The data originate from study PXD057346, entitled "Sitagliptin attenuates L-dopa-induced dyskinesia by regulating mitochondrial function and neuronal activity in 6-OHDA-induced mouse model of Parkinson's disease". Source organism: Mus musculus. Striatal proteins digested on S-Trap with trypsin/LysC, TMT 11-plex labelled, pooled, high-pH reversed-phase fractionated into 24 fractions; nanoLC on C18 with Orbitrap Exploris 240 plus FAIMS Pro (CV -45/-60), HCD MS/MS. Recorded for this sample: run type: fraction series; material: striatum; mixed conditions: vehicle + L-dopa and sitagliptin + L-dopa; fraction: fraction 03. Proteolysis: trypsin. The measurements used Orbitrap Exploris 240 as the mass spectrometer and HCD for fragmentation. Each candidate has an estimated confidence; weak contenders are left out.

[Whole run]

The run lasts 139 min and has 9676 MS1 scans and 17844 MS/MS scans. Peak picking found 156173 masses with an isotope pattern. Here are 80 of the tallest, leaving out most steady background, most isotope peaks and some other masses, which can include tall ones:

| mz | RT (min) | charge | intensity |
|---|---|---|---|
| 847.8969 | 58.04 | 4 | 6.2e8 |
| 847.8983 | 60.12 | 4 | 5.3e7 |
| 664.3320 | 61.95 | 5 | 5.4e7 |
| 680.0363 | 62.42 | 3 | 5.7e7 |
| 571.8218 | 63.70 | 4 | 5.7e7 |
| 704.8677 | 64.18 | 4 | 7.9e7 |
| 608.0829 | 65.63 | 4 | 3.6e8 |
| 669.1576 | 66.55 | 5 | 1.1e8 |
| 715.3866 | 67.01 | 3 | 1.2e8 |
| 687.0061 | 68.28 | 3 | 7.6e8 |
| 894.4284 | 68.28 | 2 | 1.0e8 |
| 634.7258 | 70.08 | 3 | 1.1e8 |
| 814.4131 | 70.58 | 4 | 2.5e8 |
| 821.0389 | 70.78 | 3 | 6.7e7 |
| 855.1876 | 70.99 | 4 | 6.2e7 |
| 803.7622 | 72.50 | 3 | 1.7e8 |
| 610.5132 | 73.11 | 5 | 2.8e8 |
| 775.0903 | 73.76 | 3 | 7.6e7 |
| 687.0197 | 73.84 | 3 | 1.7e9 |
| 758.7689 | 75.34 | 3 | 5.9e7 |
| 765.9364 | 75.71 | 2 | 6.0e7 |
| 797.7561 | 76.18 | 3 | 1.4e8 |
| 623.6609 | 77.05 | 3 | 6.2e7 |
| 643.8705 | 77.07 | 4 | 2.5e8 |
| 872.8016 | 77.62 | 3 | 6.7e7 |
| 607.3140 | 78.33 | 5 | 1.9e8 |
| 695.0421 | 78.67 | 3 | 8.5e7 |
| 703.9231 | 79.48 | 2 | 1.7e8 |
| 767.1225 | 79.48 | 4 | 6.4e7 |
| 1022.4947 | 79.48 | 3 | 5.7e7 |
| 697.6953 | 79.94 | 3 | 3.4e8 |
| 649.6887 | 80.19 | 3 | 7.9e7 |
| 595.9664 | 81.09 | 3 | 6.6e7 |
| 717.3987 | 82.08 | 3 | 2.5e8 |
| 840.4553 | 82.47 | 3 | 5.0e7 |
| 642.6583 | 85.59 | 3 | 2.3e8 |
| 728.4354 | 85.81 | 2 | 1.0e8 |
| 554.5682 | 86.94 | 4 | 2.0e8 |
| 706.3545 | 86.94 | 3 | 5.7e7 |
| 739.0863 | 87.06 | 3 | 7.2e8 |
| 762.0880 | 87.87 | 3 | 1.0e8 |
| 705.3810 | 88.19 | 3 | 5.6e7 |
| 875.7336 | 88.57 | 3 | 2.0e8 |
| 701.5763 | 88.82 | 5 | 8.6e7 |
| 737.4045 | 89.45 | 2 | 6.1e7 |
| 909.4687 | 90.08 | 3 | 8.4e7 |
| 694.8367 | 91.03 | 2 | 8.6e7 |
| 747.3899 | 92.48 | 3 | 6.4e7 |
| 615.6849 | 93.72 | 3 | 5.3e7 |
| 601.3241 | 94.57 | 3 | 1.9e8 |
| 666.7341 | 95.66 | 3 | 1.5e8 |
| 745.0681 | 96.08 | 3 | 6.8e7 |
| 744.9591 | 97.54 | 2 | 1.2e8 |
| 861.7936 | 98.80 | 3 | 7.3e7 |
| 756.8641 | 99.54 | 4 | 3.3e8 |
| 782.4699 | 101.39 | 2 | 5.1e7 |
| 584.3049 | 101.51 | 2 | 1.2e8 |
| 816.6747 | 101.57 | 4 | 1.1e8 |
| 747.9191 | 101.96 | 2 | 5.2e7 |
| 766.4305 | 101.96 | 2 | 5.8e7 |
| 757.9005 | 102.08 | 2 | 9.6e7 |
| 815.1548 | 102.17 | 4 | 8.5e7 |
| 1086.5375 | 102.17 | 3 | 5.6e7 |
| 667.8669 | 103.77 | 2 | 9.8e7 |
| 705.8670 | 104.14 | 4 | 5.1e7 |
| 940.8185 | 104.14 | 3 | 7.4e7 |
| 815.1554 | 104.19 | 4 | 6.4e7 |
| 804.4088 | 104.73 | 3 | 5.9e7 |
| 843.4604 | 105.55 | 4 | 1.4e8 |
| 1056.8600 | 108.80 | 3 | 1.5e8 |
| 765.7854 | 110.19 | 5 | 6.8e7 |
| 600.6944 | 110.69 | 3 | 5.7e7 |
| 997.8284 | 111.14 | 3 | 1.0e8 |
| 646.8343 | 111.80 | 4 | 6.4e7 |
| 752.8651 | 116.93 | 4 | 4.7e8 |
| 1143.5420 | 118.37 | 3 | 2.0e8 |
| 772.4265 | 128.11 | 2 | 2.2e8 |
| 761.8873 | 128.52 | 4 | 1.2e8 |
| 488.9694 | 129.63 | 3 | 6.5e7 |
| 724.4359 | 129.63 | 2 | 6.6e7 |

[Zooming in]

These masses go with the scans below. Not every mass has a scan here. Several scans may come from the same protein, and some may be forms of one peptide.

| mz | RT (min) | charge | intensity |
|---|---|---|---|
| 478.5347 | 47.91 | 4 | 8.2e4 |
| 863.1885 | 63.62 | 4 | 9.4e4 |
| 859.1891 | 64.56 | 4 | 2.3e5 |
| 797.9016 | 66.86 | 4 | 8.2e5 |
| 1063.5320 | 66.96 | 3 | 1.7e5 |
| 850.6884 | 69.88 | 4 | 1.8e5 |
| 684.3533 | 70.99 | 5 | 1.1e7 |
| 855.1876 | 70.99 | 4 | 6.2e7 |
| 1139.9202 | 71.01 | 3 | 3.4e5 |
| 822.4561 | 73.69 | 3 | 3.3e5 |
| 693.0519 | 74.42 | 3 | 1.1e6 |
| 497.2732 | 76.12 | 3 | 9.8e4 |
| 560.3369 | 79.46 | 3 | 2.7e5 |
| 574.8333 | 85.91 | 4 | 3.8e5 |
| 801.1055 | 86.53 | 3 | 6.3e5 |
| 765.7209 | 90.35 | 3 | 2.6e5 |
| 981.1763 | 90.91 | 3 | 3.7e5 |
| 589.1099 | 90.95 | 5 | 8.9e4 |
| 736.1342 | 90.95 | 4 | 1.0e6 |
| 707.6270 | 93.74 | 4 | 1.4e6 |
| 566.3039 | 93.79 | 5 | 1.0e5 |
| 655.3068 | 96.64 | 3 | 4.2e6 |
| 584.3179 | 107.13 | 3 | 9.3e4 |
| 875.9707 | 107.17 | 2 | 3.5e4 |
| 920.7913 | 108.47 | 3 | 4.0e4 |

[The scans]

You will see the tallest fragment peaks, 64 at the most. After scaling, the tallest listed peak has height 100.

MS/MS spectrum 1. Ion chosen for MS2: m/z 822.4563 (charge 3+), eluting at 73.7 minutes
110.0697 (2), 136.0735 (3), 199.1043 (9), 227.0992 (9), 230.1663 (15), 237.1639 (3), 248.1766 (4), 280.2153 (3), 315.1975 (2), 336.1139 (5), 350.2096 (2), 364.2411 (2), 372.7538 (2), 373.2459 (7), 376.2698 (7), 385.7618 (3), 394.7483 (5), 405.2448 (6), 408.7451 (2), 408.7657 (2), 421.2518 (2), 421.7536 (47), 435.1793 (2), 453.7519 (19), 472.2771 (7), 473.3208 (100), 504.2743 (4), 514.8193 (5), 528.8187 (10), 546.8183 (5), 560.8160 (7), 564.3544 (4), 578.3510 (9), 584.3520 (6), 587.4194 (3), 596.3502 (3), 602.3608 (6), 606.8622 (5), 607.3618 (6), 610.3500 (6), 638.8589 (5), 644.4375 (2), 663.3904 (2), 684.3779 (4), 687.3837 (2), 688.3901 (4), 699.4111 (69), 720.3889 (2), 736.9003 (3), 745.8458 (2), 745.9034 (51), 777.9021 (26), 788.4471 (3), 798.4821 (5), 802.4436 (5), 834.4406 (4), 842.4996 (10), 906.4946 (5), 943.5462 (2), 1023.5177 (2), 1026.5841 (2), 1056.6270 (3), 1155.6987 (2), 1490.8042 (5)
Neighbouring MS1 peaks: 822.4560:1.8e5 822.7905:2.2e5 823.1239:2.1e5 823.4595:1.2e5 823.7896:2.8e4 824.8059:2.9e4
Best candidate: (+229.16)-K(+229.16)GM(+15.99)N(+0.98)TLVGYDLVPEPK(+229.16)
Confidence: 99%
Protein: Cytochrome c oxidase subunit 5A, mitochondrial (Cox5a, P12787)
Peak identities: y1 (376.2698), y2 (473.3208), y2 2+ (237.1639), y3 (602.3608), y4 (699.4111), y4 2+ (350.2096), y5 (798.4821), y7 (1026.5841), b1 (587.4194), b2 (644.4375), b4 (906.4946), b4 2+ (453.7519), b5 2+ (504.2743), b6 2+ (560.8160), b7 2+ (610.3500), b8 2+ (638.8589), b9 2+ (720.3889), b10 2+ (777.9021), b11 2+ (834.4406), y3-H2O (584.3520), b4-CH4SO (842.4996), b5-CH4SO (943.5462), b6-CH4SO (1056.6270), b7-CH4SO (1155.6987), b10-CH4SO (1490.8042), internal-PE-CO (199.1043), internal-PE (227.0992), internal-GYD (336.1139), internal-VGYD (435.1793), imm(Y) (136.0735), cleaved tag (230.1663)

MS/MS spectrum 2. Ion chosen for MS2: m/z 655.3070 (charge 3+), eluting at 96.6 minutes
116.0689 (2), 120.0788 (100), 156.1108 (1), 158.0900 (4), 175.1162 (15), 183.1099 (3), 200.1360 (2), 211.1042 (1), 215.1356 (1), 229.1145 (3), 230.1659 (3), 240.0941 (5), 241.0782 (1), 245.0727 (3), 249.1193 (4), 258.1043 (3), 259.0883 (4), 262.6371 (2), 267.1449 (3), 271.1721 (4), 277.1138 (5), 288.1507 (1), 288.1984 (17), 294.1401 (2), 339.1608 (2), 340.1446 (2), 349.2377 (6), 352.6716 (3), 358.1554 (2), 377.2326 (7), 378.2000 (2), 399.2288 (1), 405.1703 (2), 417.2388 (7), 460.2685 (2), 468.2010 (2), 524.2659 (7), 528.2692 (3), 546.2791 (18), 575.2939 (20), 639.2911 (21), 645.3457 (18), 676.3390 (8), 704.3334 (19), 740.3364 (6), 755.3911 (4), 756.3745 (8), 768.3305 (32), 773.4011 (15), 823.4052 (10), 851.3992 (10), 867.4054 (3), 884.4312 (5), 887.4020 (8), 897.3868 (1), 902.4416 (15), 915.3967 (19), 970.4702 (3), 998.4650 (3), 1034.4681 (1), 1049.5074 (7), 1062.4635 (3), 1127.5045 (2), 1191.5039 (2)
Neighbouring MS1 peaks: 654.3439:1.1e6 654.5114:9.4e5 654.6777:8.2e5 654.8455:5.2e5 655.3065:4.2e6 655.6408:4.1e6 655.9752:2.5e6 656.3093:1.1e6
Best candidate: (+229.16)-FM(+15.99)DEFFEQVEEIR
Confidence: 99%
Protein: Syntaxin-1B (Stx1b, P61264) (or a close relative)
Peak identities: y1 (175.1162), y2 (288.1984), y3 (417.2388), y4 (546.2791), y5 (645.3457), y6 (773.4011), y7 (902.4416), y8 (1049.5074), b1 (377.2326), b2 (524.2659), b3 (639.2911), b4 (768.3305), b5 (915.3967), b6 (1062.4635), b7 (1191.5039), y1-NH3 (158.0900), y2-NH3 (271.1721), y3-H2O (399.2288), y4-H2O (528.2692), y6-H2O (755.3911), y6-NH3 (756.3745), y6-H2O 2+ (378.2000), y7-H2O (884.4312), b2-CH4SO (460.2685), b3-CH4SO (575.2939), b4-CH4SO (704.3334), b5-CH4SO (851.3992), b5-H2O (897.3868), b6-CH4SO (998.4650), b7-CH4SO (1127.5045), a1 (349.2377), a4 (740.3364), a5 (887.4020), a6 (1034.4681), internal-VE-H2O (211.1042), internal-VE (229.1145), internal-EQ-H2O (240.0941), internal-EE-H2O (241.0782), internal-DE (245.0727), internal-EF-CO (249.1193), internal-EQ (258.1043), internal-EE (259.0883), internal-EF (277.1138), internal-VEE-H2O (340.1446), internal-VEE (358.1554), internal-FEQ (405.1703), imm(F) (120.0788), cleaved tag (230.1659)

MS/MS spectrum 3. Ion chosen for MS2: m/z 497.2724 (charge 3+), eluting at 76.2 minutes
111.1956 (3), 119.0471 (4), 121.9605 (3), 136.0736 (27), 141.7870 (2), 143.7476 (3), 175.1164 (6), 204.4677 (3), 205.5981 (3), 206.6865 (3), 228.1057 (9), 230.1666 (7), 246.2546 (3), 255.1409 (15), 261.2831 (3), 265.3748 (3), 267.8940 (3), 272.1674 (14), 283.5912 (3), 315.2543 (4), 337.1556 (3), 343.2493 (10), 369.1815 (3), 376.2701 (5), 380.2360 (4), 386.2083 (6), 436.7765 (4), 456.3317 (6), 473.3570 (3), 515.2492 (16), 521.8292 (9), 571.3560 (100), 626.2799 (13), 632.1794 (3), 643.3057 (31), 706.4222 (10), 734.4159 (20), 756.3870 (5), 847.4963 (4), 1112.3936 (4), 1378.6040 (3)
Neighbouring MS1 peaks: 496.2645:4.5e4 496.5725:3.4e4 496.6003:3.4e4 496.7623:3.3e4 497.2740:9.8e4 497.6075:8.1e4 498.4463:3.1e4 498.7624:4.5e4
Best candidate: (+229.16)-LLDYLQENPR
Confidence: 99%
Protein: B-cell lymphoma/leukemia 10 (Bcl10, Q9Z0H7)
Peak identities: y1 (175.1164), y2 (272.1674), y3 (386.2083), y4 (515.2492), y5 (643.3057), y6 (756.3870), b1 (343.2493), b2 (456.3317), b3 (571.3560), b4 (734.4159), b5 (847.4963), y2-NH3 (255.1409), y3-NH3 (369.1815), y5-NH3 (626.2799), a1 (315.2543), a4 (706.4222), imm(Y) (136.0736), cleaved tag (230.1666)

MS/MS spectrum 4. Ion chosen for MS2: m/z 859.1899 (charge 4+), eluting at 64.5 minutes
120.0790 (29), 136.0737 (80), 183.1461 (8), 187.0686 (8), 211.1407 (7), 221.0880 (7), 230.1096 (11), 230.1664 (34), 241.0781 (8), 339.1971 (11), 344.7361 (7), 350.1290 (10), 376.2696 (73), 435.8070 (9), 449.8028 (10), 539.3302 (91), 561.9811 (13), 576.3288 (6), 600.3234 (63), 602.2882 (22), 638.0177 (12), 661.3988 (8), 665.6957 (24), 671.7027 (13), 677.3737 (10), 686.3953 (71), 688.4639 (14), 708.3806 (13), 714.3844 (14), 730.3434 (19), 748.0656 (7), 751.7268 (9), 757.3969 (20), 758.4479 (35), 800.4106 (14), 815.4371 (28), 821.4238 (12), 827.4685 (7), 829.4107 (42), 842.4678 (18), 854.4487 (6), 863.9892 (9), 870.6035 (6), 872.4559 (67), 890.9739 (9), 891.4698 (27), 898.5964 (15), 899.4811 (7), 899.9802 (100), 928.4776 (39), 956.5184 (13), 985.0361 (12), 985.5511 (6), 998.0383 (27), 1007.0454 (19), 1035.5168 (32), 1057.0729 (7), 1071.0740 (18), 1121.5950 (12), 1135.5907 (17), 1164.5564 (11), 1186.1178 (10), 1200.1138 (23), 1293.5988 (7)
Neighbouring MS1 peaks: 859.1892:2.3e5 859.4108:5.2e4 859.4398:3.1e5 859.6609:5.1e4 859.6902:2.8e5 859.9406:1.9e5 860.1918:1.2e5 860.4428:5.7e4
Best candidate: (+229.16)-TK(+229.16)PIW(+15.99)TRNPDDITQEEYGEFYK(+229.16)
Confidence: 65%
Other possibilities: (+229.16)-TK(+229.16)PIWTRNP(+15.99)DDITQEEYGEFYK(+229.16), probability 5%; other, probability 30%
Protein: Heat shock protein HSP 90-beta (Hsp90ab1, P11499), if the peptide is right
Peak identities, assuming the first: y1 (376.2696), y2 (539.3302), y3 (686.3953), y4 (815.4371), y5 (872.4559), y6 (1035.5168), y7 (1164.5564), y8 (1293.5988), b2 (688.4639), b2 2+ (344.7361), b4 (898.5964), b4 2+ (449.8028), b10 2+ (842.4678), b10 3+ (561.9811), b11 2+ (899.9802), b11 3+ (600.3234), b12 2+ (956.5184), b12 3+ (638.0177), b13 2+ (1007.0454), b13 3+ (671.7027), b14 2+ (1071.0740), b14 3+ (714.3844), b15 2+ (1135.5907), b15 3+ (757.3969), b16 2+ (1200.1138), b16 3+ (800.4106), y5-H2O (854.4487), b11-H2O 2+ (890.9739), b11-NH3 2+ (891.4698), b13-H2O 2+ (998.0383), a4 (870.6035), internal-PI-CO (183.1461), internal-GE (187.0686), internal-PI (211.1407), internal-YG (221.0880), internal-TQ (230.1096), internal-EYG (350.1290), imm(F) (120.0790), imm(Y) (136.0737), cleaved tag (230.1664)

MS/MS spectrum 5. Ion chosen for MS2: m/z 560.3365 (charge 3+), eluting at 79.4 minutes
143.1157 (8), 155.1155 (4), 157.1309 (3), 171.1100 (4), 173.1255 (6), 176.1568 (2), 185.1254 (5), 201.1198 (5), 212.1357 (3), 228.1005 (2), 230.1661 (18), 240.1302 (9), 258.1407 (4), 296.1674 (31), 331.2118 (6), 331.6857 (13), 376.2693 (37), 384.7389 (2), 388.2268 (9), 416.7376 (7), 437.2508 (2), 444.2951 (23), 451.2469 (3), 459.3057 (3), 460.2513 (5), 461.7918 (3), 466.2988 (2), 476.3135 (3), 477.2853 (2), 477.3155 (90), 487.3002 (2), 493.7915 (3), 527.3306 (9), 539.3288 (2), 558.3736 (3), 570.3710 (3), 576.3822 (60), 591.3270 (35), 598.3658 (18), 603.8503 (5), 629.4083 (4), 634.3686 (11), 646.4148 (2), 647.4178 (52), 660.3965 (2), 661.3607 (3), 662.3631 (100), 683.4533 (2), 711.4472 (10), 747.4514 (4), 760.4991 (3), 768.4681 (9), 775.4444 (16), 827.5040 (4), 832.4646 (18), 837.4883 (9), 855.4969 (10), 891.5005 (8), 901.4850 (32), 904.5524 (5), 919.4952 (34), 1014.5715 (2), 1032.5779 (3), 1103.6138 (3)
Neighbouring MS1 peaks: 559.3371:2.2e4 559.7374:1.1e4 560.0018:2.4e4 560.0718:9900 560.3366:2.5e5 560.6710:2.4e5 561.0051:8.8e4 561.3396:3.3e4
Best candidate: (+229.16)-TLM(+15.99)ALGSLAVTK(+229.16)
Confidence: 99%
Protein: Transgelin (Tagln, P37804)
Peak identities: y1 (376.2693), y2 (477.3155), y3 (576.3822), y4 (647.4178), y5 (760.4991), y7 (904.5524), b1 (331.2118), b2 (444.2951), b3 (591.3270), b4 (662.3631), b5 (775.4444), b6 (832.4646), b7 (919.4952), b8 (1032.5779), b9 (1103.6138), y2-H2O (459.3057), y3-H2O (558.3736), y4-H2O (629.4083), b3-CH4SO (527.3306), b4-CH4SO (598.3658), b5-CH4SO (711.4472), b6-CH4SO (768.4681), b7-CH4SO (855.4969), b7-H2O (901.4850), b8-H2O (1014.5715), a4 (634.3686), a5 (747.4514), a7 (891.5005), internal-LG-CO (143.1157), internal-AL-CO (157.1309), internal-LG (171.1100), internal-SL-CO (173.1255), internal-AL (185.1254), internal-SL (201.1198), internal-LGS-H2O (240.1302), internal-LGS (258.1407), cleaved tag (230.1661)

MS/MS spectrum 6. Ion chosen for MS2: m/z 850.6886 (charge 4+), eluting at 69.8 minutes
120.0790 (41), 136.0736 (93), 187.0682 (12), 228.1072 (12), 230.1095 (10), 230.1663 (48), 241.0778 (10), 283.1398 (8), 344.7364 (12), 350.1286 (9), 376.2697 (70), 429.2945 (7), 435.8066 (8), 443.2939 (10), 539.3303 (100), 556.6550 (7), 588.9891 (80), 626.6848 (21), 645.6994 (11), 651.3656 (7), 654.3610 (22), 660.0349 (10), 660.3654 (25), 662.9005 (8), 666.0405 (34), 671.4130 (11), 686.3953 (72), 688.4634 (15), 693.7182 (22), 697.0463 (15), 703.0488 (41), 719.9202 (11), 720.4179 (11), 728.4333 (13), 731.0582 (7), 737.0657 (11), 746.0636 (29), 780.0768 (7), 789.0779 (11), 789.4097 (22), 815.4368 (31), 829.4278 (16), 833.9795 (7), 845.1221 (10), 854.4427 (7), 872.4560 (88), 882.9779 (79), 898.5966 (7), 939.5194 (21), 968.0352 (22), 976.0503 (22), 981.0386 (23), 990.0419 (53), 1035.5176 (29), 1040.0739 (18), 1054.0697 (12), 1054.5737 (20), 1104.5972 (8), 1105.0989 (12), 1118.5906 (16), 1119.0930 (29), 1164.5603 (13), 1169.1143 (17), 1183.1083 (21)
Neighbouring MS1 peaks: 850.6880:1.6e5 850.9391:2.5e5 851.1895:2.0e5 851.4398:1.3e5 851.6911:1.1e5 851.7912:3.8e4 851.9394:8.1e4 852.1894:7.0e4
Best candidate: (+229.16)-TK(+229.16)PIWTRNPDD(-18.01)ITQEEYGEFYK(+229.16)
Confidence: 45%
Other possibilities: (+229.16)-TK(+229.16)PIWTRNPD(-18.01)DITQEEYGEFYK(+229.16), probability 40%
Protein: Heat shock protein HSP 90-beta (Hsp90ab1, P11499)
Peak identities, assuming the first: y1 (376.2697), y2 (539.3303), y3 (686.3953), y4 (815.4368), y5 (872.4560), y6 (1035.5176), y7 (1164.5603), b2 (688.4634), b2 2+ (344.7364), b4 (898.5966), b7 2+ (671.4130), b8 2+ (728.4333), b10 3+ (556.6550), b11 2+ (882.9779), b11 3+ (588.9891), b12 2+ (939.5194), b12 3+ (626.6848), b13 2+ (990.0419), b13 3+ (660.3654), b14 2+ (1054.0697), b14 3+ (703.0488), b15 2+ (1118.5906), b15 3+ (746.0636), b16 2+ (1183.1083), b16 3+ (789.0779), y5-H2O (854.4427), b7-NH3 2+ (662.9005), b8-NH3 2+ (719.9202), b13-H2O 2+ (981.0386), internal-GE (187.0682), internal-TQ (230.1095), internal-EYG (350.1286), internal-PIWTR (654.3610), imm(F) (120.0790), imm(Y) (136.0736), cleaved tag (230.1663), b8-NH3 2+ isotope (720.4179), b16 3+ isotope (789.4097), b14 2+ isotope (1054.5737), b15 2+ isotope (1119.0930)

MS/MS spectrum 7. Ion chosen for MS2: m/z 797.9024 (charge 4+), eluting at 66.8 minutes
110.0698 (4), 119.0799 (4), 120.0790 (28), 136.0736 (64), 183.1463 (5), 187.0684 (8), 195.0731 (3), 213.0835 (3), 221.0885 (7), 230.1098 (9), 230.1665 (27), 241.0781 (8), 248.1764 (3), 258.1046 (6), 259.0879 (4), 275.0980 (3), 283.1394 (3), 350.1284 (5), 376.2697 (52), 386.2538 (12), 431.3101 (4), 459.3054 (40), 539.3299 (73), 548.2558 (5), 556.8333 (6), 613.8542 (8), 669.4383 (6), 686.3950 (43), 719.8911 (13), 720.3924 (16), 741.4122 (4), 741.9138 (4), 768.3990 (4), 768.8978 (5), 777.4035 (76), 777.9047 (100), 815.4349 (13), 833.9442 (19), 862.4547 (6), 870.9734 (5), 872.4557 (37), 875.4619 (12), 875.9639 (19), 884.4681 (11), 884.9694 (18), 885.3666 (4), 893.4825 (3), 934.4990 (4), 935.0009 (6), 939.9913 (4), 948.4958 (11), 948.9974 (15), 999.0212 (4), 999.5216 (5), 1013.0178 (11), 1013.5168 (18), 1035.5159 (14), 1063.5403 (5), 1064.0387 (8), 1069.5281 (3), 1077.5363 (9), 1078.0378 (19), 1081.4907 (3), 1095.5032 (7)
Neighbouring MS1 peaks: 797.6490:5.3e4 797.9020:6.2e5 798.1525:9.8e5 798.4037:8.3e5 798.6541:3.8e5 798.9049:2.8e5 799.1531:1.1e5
Best candidate: TK(+229.16)PIWTRNPDDITQEEYGEFYK(+229.16)
Confidence: 99%
Protein: Heat shock protein HSP 90-beta (Hsp90ab1, P11499)
Peak identities: y1 (376.2697), y2 (539.3299), y3 (686.3950), y4 (815.4349), y5 (872.4557), y6 (1035.5159), b2 (459.3054), b4 (669.4383), b7 2+ (556.8333), b8 2+ (613.8542), b10 2+ (719.8911), b11 2+ (777.4035), b12 2+ (833.9442), b13 2+ (884.4681), b14 2+ (948.4958), b15 2+ (1013.0178), b16 2+ (1077.5363), b11-H2O 2+ (768.3990), b11-NH3 2+ (768.8978), b13-H2O 2+ (875.4619), b14-NH3 2+ (939.9913), a2 (431.3101), internal-GE (187.0684), internal-PD (213.0835), internal-YG (221.0885), internal-TQ (230.1098), internal-EE-H2O (241.0781), internal-QE (258.1046), internal-EE (259.0879), internal-EYG (350.1284), imm(F) (120.0790), imm(Y) (136.0736), cleaved tag (230.1665), b10 2+ isotope (720.3924), b11 2+ isotope (777.9047), b13-H2O 2+ isotope (875.9639), b13 2+ isotope (884.9694), b14 2+ isotope (948.9974), b15 2+ isotope (1013.5168), b16 2+ isotope (1078.0378)

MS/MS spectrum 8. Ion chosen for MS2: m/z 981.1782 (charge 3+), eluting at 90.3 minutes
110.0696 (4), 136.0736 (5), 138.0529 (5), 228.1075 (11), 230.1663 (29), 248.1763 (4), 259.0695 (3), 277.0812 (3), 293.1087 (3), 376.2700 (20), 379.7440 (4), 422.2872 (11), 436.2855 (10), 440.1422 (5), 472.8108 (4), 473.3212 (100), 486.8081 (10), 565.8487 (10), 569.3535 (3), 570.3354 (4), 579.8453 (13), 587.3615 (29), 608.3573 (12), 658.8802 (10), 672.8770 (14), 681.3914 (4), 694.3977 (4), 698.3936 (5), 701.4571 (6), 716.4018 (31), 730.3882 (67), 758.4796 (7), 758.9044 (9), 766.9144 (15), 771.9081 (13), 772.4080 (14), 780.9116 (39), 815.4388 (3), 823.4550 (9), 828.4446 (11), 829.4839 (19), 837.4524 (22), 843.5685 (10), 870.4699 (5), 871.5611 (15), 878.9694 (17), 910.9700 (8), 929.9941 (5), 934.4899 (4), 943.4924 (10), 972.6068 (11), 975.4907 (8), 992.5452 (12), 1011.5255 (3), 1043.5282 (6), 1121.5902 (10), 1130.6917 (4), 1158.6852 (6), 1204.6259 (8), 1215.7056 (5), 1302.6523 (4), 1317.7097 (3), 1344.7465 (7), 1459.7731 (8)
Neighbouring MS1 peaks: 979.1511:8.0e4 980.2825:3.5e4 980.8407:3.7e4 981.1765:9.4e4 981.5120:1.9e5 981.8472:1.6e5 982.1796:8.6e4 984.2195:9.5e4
Best candidate: (+229.16)-NK(+229.16)GITWGEDTLM(+15.99)EYLENPK(+229.16)
Confidence: 99%
Protein: Cytochrome c, somatic (Cycs, P62897)
Peak identities: y1 (376.2700), y2 (473.3212), y3 (587.3615), y4 (716.4018), y5 (829.4839), y6 (992.5452), y7 (1121.5902), b2 (701.4571), b3 (758.4796), b3 2+ (379.7440), b4 (871.5611), b4 2+ (436.2855), b5 (972.6068), b5 2+ (486.8081), b6 (1158.6852), b6 2+ (579.8453), b7 (1215.7056), b7 2+ (608.3573), b8 (1344.7465), b8 2+ (672.8770), b9 (1459.7731), b9 2+ (730.3882), b10 2+ (780.9116), b11 2+ (837.4524), b12 2+ (910.9700), b13 2+ (975.4907), y3-H2O (569.3535), y3-NH3 (570.3354), y4-H2O (698.3936), y8-CH4SO (1204.6259), y9-CH4SO (1317.7097), b10-H2O 2+ (771.9081), b11-H2O 2+ (828.4446), a4 (843.5685), a6 (1130.6917), internal-M(+15.99)E-H2O (259.0695), internal-M(+15.99)E (277.0812), internal-EY (293.1087), internal-M(+15.99)EY (440.1422), imm(Y) (136.0736), cleaved tag (230.1663), b10-H2O 2+ isotope (772.4080)

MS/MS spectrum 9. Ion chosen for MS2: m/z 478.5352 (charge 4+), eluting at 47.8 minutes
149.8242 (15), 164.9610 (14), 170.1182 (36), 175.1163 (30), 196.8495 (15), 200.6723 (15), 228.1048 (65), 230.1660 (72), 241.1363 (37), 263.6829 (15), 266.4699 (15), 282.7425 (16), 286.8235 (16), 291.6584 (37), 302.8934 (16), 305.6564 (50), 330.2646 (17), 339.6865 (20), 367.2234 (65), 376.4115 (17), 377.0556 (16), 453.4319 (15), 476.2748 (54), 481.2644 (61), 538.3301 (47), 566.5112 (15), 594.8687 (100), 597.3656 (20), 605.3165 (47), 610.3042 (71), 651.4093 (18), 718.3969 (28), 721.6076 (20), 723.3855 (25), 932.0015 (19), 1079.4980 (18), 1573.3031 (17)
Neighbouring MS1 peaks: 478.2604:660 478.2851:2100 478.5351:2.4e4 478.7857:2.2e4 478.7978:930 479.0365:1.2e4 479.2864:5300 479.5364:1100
Best candidate: (+229.16)-HNEIIK(+229.16)LETSIR
Confidence: 99%
Protein: Syntaxin-1B (Stx1b, P61264)
Peak identities: y1 (175.1163), y4 (476.2748), y5 (605.3165), y6 (718.3969), y7 2+ (538.3301), y8 2+ (594.8687), y9 2+ (651.4093), b1 (367.2234), b2 (481.2644), b2 2+ (241.1363), b3 (610.3042), b3 2+ (305.6564), b4 (723.3855), b6 2+ (597.3656), cleaved tag (230.1660)

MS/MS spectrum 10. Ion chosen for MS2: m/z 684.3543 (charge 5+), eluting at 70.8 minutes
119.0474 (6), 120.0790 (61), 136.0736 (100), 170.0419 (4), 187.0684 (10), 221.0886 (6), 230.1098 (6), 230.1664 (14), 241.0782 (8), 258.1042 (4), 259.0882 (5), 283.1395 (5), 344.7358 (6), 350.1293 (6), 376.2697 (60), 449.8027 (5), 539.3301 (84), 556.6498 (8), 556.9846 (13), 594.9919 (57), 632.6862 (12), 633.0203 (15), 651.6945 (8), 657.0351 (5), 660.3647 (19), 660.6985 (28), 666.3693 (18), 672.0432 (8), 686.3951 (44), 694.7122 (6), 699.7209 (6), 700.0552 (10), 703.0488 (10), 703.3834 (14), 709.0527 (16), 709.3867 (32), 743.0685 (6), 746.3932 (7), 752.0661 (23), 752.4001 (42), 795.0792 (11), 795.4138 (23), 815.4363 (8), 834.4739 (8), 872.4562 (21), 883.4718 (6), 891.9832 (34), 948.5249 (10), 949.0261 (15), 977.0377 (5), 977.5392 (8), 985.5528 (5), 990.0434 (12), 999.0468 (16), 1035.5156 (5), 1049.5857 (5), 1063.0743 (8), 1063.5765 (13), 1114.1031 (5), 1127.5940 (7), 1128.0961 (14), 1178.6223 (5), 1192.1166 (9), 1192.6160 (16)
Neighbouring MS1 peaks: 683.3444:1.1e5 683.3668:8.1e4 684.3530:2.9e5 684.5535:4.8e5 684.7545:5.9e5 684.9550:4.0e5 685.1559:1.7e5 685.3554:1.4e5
Compared with scan 7, the neutral mass is about 229.15 Da heavier. The peaks in common include that scan's y1, y2, y3, y4, y5 and y6. Shifted by that mass, divided by the ion's charge: scan 7's b10 2+ to 834.4739, b11 2+ to 891.9832, b12 2+ to 948.5249, b13 2+ to 999.0468, b14 2+ to 1063.0743.
Best candidate: (+229.16)-TK(+229.16)PIWTRNPDDITQEEYGEFYK(+229.16)
Confidence: 99%
Protein: Heat shock protein HSP 90-beta (Hsp90ab1, P11499)
Peak identities: y1 (376.2697), y2 (539.3301), y3 (686.3951), y4 (815.4363), y5 (872.4562), y6 (1035.5156), b2 2+ (344.7358), b4 2+ (449.8027), b10 2+ (834.4739), b10 3+ (556.6498), b11 2+ (891.9832), b11 3+ (594.9919), b12 2+ (948.5249), b12 3+ (632.6862), b13 2+ (999.0468), b13 3+ (666.3693), b14 2+ (1063.0743), b14 3+ (709.0527), b15 2+ (1127.5940), b15 3+ (752.0661), b16 2+ (1192.1166), b16 3+ (795.0792), b11-NH3 2+ (883.4718), b13-H2O 2+ (990.0434), internal-GE (187.0684), internal-YG (221.0886), internal-TQ (230.1098), internal-EE-H2O (241.0782), internal-QE (258.1042), internal-EE (259.0882), internal-EYG (350.1293), imm(F) (120.0790), imm(Y) (136.0736), cleaved tag (230.1664), b10 3+ isotope (556.9846), b12 3+ isotope (633.0203), b14 3+ isotope (709.3867), b15 3+ isotope (752.4001), b16 3+ isotope (795.4138), b12 2+ isotope (949.0261), b14 2+ isotope (1063.5765), b15 2+ isotope (1128.0961), b16 2+ isotope (1192.6160)

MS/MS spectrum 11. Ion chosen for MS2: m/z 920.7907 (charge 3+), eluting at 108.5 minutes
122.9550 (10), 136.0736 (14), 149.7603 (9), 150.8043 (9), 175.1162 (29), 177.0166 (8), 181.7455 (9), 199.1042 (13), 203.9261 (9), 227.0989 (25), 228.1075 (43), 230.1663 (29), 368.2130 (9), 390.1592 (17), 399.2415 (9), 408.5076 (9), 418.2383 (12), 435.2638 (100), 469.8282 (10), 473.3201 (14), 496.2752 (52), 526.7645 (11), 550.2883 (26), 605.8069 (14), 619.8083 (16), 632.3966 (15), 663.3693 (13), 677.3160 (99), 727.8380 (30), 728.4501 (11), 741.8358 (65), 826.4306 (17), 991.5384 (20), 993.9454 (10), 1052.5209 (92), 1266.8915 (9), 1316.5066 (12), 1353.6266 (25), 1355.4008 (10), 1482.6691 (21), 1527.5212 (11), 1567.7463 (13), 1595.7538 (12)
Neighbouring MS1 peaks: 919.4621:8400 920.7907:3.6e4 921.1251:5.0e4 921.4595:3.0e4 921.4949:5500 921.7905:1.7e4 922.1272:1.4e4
Best candidate: (+229.16)-RVFIMDSC(+57.02)DELIPEYLN(+0.98)FIR
Confidence: 99%
Protein: Heat shock protein HSP 90-beta (Hsp90ab1, P11499)
Peak identities: y1 (175.1162), y3 (435.2638), y4 (550.2883), y5 (663.3693), y6 (826.4306), y8 (1052.5209), y8 2+ (526.7645), b3 (632.3966), b6 (991.5384), b6 2+ (496.2752), b8 2+ (619.8083), b9 (1353.6266), b9 2+ (677.3160), b10 (1482.6691), b10 2+ (741.8358), b11 (1595.7538), y3-NH3 (418.2383), b4-NH3 (728.4501), a11 (1567.7463), internal-PE-CO (199.1042), internal-PE (227.0989), internal-PEY (390.1592), imm(Y) (136.0736), cleaved tag (230.1663)

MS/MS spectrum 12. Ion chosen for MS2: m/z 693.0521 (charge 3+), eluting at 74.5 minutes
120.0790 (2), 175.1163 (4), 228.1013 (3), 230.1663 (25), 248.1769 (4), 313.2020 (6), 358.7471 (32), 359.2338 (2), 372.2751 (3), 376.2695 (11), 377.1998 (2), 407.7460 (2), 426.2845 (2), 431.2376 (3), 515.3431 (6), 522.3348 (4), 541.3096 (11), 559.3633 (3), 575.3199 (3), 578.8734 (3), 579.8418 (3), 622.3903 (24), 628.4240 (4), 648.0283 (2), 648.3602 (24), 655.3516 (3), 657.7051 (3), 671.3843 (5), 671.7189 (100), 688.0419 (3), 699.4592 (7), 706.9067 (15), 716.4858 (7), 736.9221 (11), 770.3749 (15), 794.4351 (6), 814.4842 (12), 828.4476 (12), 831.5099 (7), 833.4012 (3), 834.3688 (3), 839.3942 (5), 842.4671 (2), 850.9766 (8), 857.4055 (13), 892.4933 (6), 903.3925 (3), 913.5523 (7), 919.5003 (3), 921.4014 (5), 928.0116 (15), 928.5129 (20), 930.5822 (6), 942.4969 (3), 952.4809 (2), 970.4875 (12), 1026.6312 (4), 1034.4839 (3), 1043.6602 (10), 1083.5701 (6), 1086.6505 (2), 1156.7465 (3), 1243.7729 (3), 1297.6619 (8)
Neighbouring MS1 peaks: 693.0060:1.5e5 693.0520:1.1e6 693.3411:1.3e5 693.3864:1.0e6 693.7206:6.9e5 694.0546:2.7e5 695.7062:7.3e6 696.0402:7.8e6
Best candidate: (+229.16)-M(+15.99)LDNDSILVDAIRK(+229.16)
Confidence: 99%
Protein: CCR4-NOT transcription complex subunit 3 (Cnot3, Q8K0V4)
Peak identities: y1 (376.2695), y4 (716.4858), y4 2+ (358.7471), y5 (831.5099), y6 (930.5822), y7 (1043.6602), y7 2+ (522.3348), y8 (1156.7465), y8 2+ (578.8734), y9 (1243.7729), y9 2+ (622.3903), y11 2+ (736.9221), y12 2+ (794.4351), y13 2+ (850.9766), b1 (377.1998), b5 (834.3688), b6 (921.4014), b7 (1034.4839), y2-NH3 (515.3431), y3-NH3 (628.4240), y4-NH3 (699.4592), y5-NH3 (814.4842), y5-NH3 2+ (407.7460), y6-NH3 (913.5523), y7-NH3 (1026.6312), y10-NH3 2+ (671.3843), y13-NH3 2+ (842.4671), b2-CH4SO (426.2845), b3-CH4SO (541.3096), b4-CH4SO (655.3516), b5-CH4SO (770.3749), b6-CH4SO (857.4055), b6-H2O (903.3925), b7-CH4SO (970.4875), b8-CH4SO (1083.5701), b10-CH4SO (1297.6619), parent-CH4SO 3+ (671.7189), cleaved tag (230.1663)

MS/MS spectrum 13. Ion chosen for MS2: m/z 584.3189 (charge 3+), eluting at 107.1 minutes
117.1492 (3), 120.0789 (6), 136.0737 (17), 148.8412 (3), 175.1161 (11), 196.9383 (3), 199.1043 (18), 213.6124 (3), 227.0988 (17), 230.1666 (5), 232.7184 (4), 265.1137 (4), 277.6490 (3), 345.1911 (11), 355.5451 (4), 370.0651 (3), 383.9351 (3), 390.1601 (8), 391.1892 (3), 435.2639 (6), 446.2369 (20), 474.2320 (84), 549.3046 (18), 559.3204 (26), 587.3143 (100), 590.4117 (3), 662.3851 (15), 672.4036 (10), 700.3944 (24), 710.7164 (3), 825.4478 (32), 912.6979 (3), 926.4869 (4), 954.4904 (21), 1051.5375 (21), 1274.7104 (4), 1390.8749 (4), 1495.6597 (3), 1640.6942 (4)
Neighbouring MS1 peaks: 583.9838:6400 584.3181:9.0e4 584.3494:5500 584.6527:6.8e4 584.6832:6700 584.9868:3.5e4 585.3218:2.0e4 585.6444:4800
Best candidate: (+229.16)-DELIPEYLNFIR
Confidence: 99%
Protein: Heat shock protein HSP 90-beta (Hsp90ab1, P11499)
Peak identities: y1 (175.1161), y3 (435.2639), y4 (549.3046), y5 (662.3851), y6 (825.4478), y7 (954.4904), y8 (1051.5375), b1 (345.1911), b2 (474.2320), b3 (587.3143), b4 (700.3944), b6 (926.4869), a2 (446.2369), a3 (559.3204), a4 (672.4036), internal-PE-CO (199.1043), internal-PE (227.0988), internal-PEY (390.1601), internal-YLN (391.1892), imm(F) (120.0789), imm(Y) (136.0737), cleaved tag (230.1666)

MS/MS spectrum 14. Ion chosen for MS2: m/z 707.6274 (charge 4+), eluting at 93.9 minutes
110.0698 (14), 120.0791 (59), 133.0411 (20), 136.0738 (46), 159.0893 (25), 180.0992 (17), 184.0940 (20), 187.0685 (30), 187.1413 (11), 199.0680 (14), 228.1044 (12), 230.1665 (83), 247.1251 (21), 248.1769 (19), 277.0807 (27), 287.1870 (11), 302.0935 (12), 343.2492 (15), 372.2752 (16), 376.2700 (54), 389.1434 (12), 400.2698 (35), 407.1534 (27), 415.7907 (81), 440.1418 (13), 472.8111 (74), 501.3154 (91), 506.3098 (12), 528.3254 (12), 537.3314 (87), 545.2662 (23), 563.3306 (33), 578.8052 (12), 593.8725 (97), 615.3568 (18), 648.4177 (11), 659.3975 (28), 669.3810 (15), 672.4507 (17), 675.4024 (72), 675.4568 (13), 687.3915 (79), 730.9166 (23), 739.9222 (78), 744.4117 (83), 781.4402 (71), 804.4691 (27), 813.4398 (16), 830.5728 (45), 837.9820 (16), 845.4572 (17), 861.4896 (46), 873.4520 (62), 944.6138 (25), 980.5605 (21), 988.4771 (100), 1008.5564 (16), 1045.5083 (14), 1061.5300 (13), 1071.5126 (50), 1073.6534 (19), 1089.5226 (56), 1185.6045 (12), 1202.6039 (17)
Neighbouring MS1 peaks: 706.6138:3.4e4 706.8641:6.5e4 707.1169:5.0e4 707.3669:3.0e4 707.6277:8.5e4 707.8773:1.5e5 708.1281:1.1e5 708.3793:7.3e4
Best candidate: (+229.16)-GITWGEDTLM(+15.99)EYLENPK(+229.16)K(+229.16)
Confidence: 99%
Protein: Cytochrome c, somatic (Cycs, P62897)
Peak identities: y1 (376.2700), y3 (830.5728), y3 2+ (415.7907), y4 (944.6138), y4 2+ (472.8111), y5 (1073.6534), y5 2+ (537.3314), y6 2+ (593.8725), y7 2+ (675.4024), y8 2+ (739.9222), y9 2+ (813.4398), b1 (287.1870), b2 (400.2698), b3 (501.3154), b4 (687.3915), b5 (744.4117), b6 (873.4520), b7 (988.4771), b8 (1089.5226), b9 (1202.6039), y5-H2O 2+ (528.3254), y8-H2O 2+ (730.9166), y9-CH4SO 2+ (781.4402), b4-H2O (669.3810), b8-H2O (1071.5126), a2 (372.2752), a4 (659.3975), a6 (845.4572), a8 (1061.5300), internal-GE (187.0685), internal-M(+15.99)E (277.0807), internal-GED (302.0935), internal-M(+15.99)EY (440.1418), imm(Y) (136.0738), imm(W) (159.0893), cleaved tag (230.1665)

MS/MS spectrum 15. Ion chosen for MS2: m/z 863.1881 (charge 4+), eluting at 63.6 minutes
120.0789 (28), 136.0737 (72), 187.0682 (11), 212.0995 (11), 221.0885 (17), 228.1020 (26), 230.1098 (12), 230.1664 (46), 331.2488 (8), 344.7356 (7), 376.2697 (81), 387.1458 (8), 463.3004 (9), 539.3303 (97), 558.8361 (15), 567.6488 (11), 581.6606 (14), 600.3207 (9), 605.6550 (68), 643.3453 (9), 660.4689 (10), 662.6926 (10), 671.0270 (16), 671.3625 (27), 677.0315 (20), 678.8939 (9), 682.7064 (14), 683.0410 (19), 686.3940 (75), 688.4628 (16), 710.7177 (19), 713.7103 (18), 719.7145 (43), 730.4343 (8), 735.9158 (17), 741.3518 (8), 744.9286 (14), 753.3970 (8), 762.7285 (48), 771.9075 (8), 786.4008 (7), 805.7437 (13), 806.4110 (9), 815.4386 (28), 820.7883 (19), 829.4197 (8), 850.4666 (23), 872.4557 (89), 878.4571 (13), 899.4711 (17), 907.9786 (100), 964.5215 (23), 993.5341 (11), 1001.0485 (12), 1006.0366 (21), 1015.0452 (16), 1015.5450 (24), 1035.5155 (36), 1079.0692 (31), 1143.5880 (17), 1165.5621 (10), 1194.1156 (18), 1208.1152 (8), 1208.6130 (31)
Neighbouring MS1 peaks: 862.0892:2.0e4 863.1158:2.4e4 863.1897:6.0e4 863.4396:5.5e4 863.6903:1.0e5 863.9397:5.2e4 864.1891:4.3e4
Against scan 10, the neutral mass is about 31.99 Da heavier. Shared peaks include scan 10's b2 2+, y1, y2, y3, y4, y5 and y6. Shifted by that mass, divided by the ion's charge: that scan's b10 2+ to 850.4666, b11 2+ to 907.9786, b11 3+ to 605.6550, b12 2+ to 964.5215, b12 3+ to 643.3453.
Best candidate: (+229.16)-TK(+229.16)PIW(+31.99)TRNPDDITQEEYGEFYK(+229.16)
Confidence: 85%
Other possibilities: other, probability 15%
Protein: Heat shock protein HSP 90-beta (Hsp90ab1, P11499)
Peak identities: y1 (376.2697), y2 (539.3303), y3 (686.3940), y4 (815.4386), y5 (872.4557), y6 (1035.5155), b2 (688.4628), b2 2+ (344.7356), b5 2+ (558.8361), b10 2+ (850.4666), b11 2+ (907.9786), b11 3+ (605.6550), b12 2+ (964.5215), b12 3+ (643.3453), b13 2+ (1015.0452), b13 3+ (677.0315), b14 2+ (1079.0692), b14 3+ (719.7145), b15 2+ (1143.5880), b15 3+ (762.7285), b16 2+ (1208.1152), b16 3+ (805.7437), b7-NH3 2+ (678.8939), b8-NH3 2+ (735.9158), b11-NH3 2+ (899.4711), b13-H2O 2+ (1006.0366), a2 (660.4689), internal-GE (187.0682), internal-NP (212.0995), internal-YG (221.0885), internal-TQ (230.1098), internal-QEE (387.1458), imm(F) (120.0789), imm(Y) (136.0737), cleaved tag (230.1664), b13 2+ isotope (1015.5450)

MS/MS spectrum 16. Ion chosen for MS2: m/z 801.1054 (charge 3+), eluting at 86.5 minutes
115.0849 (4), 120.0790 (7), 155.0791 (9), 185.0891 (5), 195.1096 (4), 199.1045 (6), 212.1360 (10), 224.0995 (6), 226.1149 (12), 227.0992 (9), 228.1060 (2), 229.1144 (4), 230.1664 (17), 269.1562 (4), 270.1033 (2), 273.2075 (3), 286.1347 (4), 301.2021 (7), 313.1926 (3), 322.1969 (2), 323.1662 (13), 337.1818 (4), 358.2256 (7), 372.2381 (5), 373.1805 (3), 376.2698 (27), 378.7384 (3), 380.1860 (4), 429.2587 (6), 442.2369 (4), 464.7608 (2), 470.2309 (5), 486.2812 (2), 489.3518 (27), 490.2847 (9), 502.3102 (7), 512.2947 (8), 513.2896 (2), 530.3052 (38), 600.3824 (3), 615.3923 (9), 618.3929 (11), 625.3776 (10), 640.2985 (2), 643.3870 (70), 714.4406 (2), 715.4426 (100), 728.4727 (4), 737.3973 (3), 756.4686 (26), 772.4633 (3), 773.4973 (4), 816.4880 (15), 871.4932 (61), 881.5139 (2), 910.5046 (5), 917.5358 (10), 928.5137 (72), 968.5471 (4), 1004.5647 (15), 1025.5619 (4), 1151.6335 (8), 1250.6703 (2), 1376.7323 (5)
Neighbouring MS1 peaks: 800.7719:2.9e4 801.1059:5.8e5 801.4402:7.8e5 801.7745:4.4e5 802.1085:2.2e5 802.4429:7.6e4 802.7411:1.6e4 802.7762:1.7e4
Best candidate: (+229.16)-AAGTLLN(+0.98)GPPQFSTTPEIK(+229.16)
Confidence: 99%
Protein: CCR4-NOT transcription complex subunit 3 (Cnot3, Q8K0V4)
Peak identities: y1 (376.2698), y2 (489.3518), y3 (618.3929), y4 (715.4426), y4 2+ (358.2256), y5 (816.4880), y6 (917.5358), y7 (1004.5647), y8 (1151.6335), y10 (1376.7323), y11 2+ (737.3973), b1 (301.2021), b2 (372.2381), b3 (429.2587), b4 (530.3052), b5 (643.3870), b6 (756.4686), b7 (871.4932), b8 (928.5137), b9 (1025.5619), b11 (1250.6703), y3-H2O (600.3824), b4-H2O (512.2947), b5-H2O (625.3776), b8-H2O (910.5046), a1 (273.2075), a4 (502.3102), a5 (615.3923), a6 (728.4727), internal-GP (155.0791), internal-PP (195.1096), internal-TP (199.1045), internal-PQ (226.1149), internal-PE (227.0992), internal-LN(+0.98) (229.1144), internal-N(+0.98)GP (270.1033), internal-LN(+0.98)G (286.1347), internal-PPQ (323.1662), internal-PQF (373.1805), internal-GPPQ (380.1860), internal-PPQF (470.2309), imm(F) (120.0790), cleaved tag (230.1664)

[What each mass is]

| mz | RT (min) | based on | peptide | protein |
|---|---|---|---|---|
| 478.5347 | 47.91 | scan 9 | (+229.16)-HNEIIK(+229.16)LETSIR | Stx1b |
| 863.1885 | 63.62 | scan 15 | (+229.16)-TK(+229.16)PIW(+31.99)TRNPDDITQEEYGEFYK(+229.16) | Hsp90ab1 |
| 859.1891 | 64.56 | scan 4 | (+229.16)-TK(+229.16)PIW(+15.99)TRNPDDITQEEYGEFYK(+229.16) (uncertain) | Hsp90ab1, if the peptide is right |
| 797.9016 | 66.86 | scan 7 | TK(+229.16)PIWTRNPDDITQEEYGEFYK(+229.16) | Hsp90ab1 |
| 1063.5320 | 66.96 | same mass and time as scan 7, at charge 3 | TK(+229.16)PIWTRNPDDITQEEYGEFYK(+229.16) | Hsp90ab1 |
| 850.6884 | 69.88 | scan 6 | (+229.16)-TK(+229.16)PIWTRNPDD(-18.01)ITQEEYGEFYK(+229.16) (site uncertain) | Hsp90ab1 |
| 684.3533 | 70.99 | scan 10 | (+229.16)-TK(+229.16)PIWTRNPDDITQEEYGEFYK(+229.16) | Hsp90ab1 |
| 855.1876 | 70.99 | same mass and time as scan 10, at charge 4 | (+229.16)-TK(+229.16)PIWTRNPDDITQEEYGEFYK(+229.16) | Hsp90ab1 |
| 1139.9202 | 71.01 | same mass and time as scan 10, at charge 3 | (+229.16)-TK(+229.16)PIWTRNPDDITQEEYGEFYK(+229.16) | Hsp90ab1 |
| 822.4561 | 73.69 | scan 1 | (+229.16)-K(+229.16)GM(+15.99)N(+0.98)TLVGYDLVPEPK(+229.16) | Cox5a |
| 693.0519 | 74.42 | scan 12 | (+229.16)-M(+15.99)LDNDSILVDAIRK(+229.16) | Cnot3 |
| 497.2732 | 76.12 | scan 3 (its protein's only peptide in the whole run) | (+229.16)-LLDYLQENPR | Bcl10 (rests on one peptide) |
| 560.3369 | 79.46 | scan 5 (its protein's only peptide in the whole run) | (+229.16)-TLM(+15.99)ALGSLAVTK(+229.16) | Tagln (rests on one peptide) |
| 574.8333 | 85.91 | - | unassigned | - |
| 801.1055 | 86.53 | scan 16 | (+229.16)-AAGTLLN(+0.98)GPPQFSTTPEIK(+229.16) | Cnot3 |
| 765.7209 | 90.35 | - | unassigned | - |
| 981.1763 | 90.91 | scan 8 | (+229.16)-NK(+229.16)GITWGEDTLM(+15.99)EYLENPK(+229.16) | Cycs |
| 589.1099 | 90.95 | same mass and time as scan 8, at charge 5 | (+229.16)-NK(+229.16)GITWGEDTLM(+15.99)EYLENPK(+229.16) | Cycs |
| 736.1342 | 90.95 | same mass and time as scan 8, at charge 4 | (+229.16)-NK(+229.16)GITWGEDTLM(+15.99)EYLENPK(+229.16) | Cycs |
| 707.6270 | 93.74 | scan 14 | (+229.16)-GITWGEDTLM(+15.99)EYLENPK(+229.16)K(+229.16) | Cycs |
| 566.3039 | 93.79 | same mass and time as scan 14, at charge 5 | (+229.16)-GITWGEDTLM(+15.99)EYLENPK(+229.16)K(+229.16) | Cycs |
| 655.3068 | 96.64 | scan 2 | (+229.16)-FM(+15.99)DEFFEQVEEIR | Stx1b (or a close relative) |
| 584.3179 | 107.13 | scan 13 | (+229.16)-DELIPEYLNFIR | Hsp90ab1 |
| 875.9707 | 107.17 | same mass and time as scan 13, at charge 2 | (+229.16)-DELIPEYLNFIR | Hsp90ab1 |
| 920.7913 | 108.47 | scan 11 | (+229.16)-RVFIMDSC(+57.02)DELIPEYLN(+0.98)FIR | Hsp90ab1 |

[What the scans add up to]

- Scans 2 and 9: 2 peptides of Syntaxin-1B (Stx1b, P61264). These scans cover residues 28-40 and 198-209 of its 288 residues. 1 of the peptides could also come from a close relative.
- Scans 6, 7, 10, 11, 13 and 15: 3 peptides of Heat shock protein HSP 90-beta (Hsp90ab1, P11499). These scans cover residues 285-306 and 359-378 of its 724 residues. Scan 4 may belong here too.
- Scans 8 and 14: 2 peptides of Cytochrome c, somatic (Cycs, P62897). These scans cover residues 55-74 of its 105 residues.
- Scans 12 and 16: 2 peptides of CCR4-NOT transcription complex subunit 3 (Cnot3, Q8K0V4). These scans cover residues 189-202 and 515-533 of its 751 residues.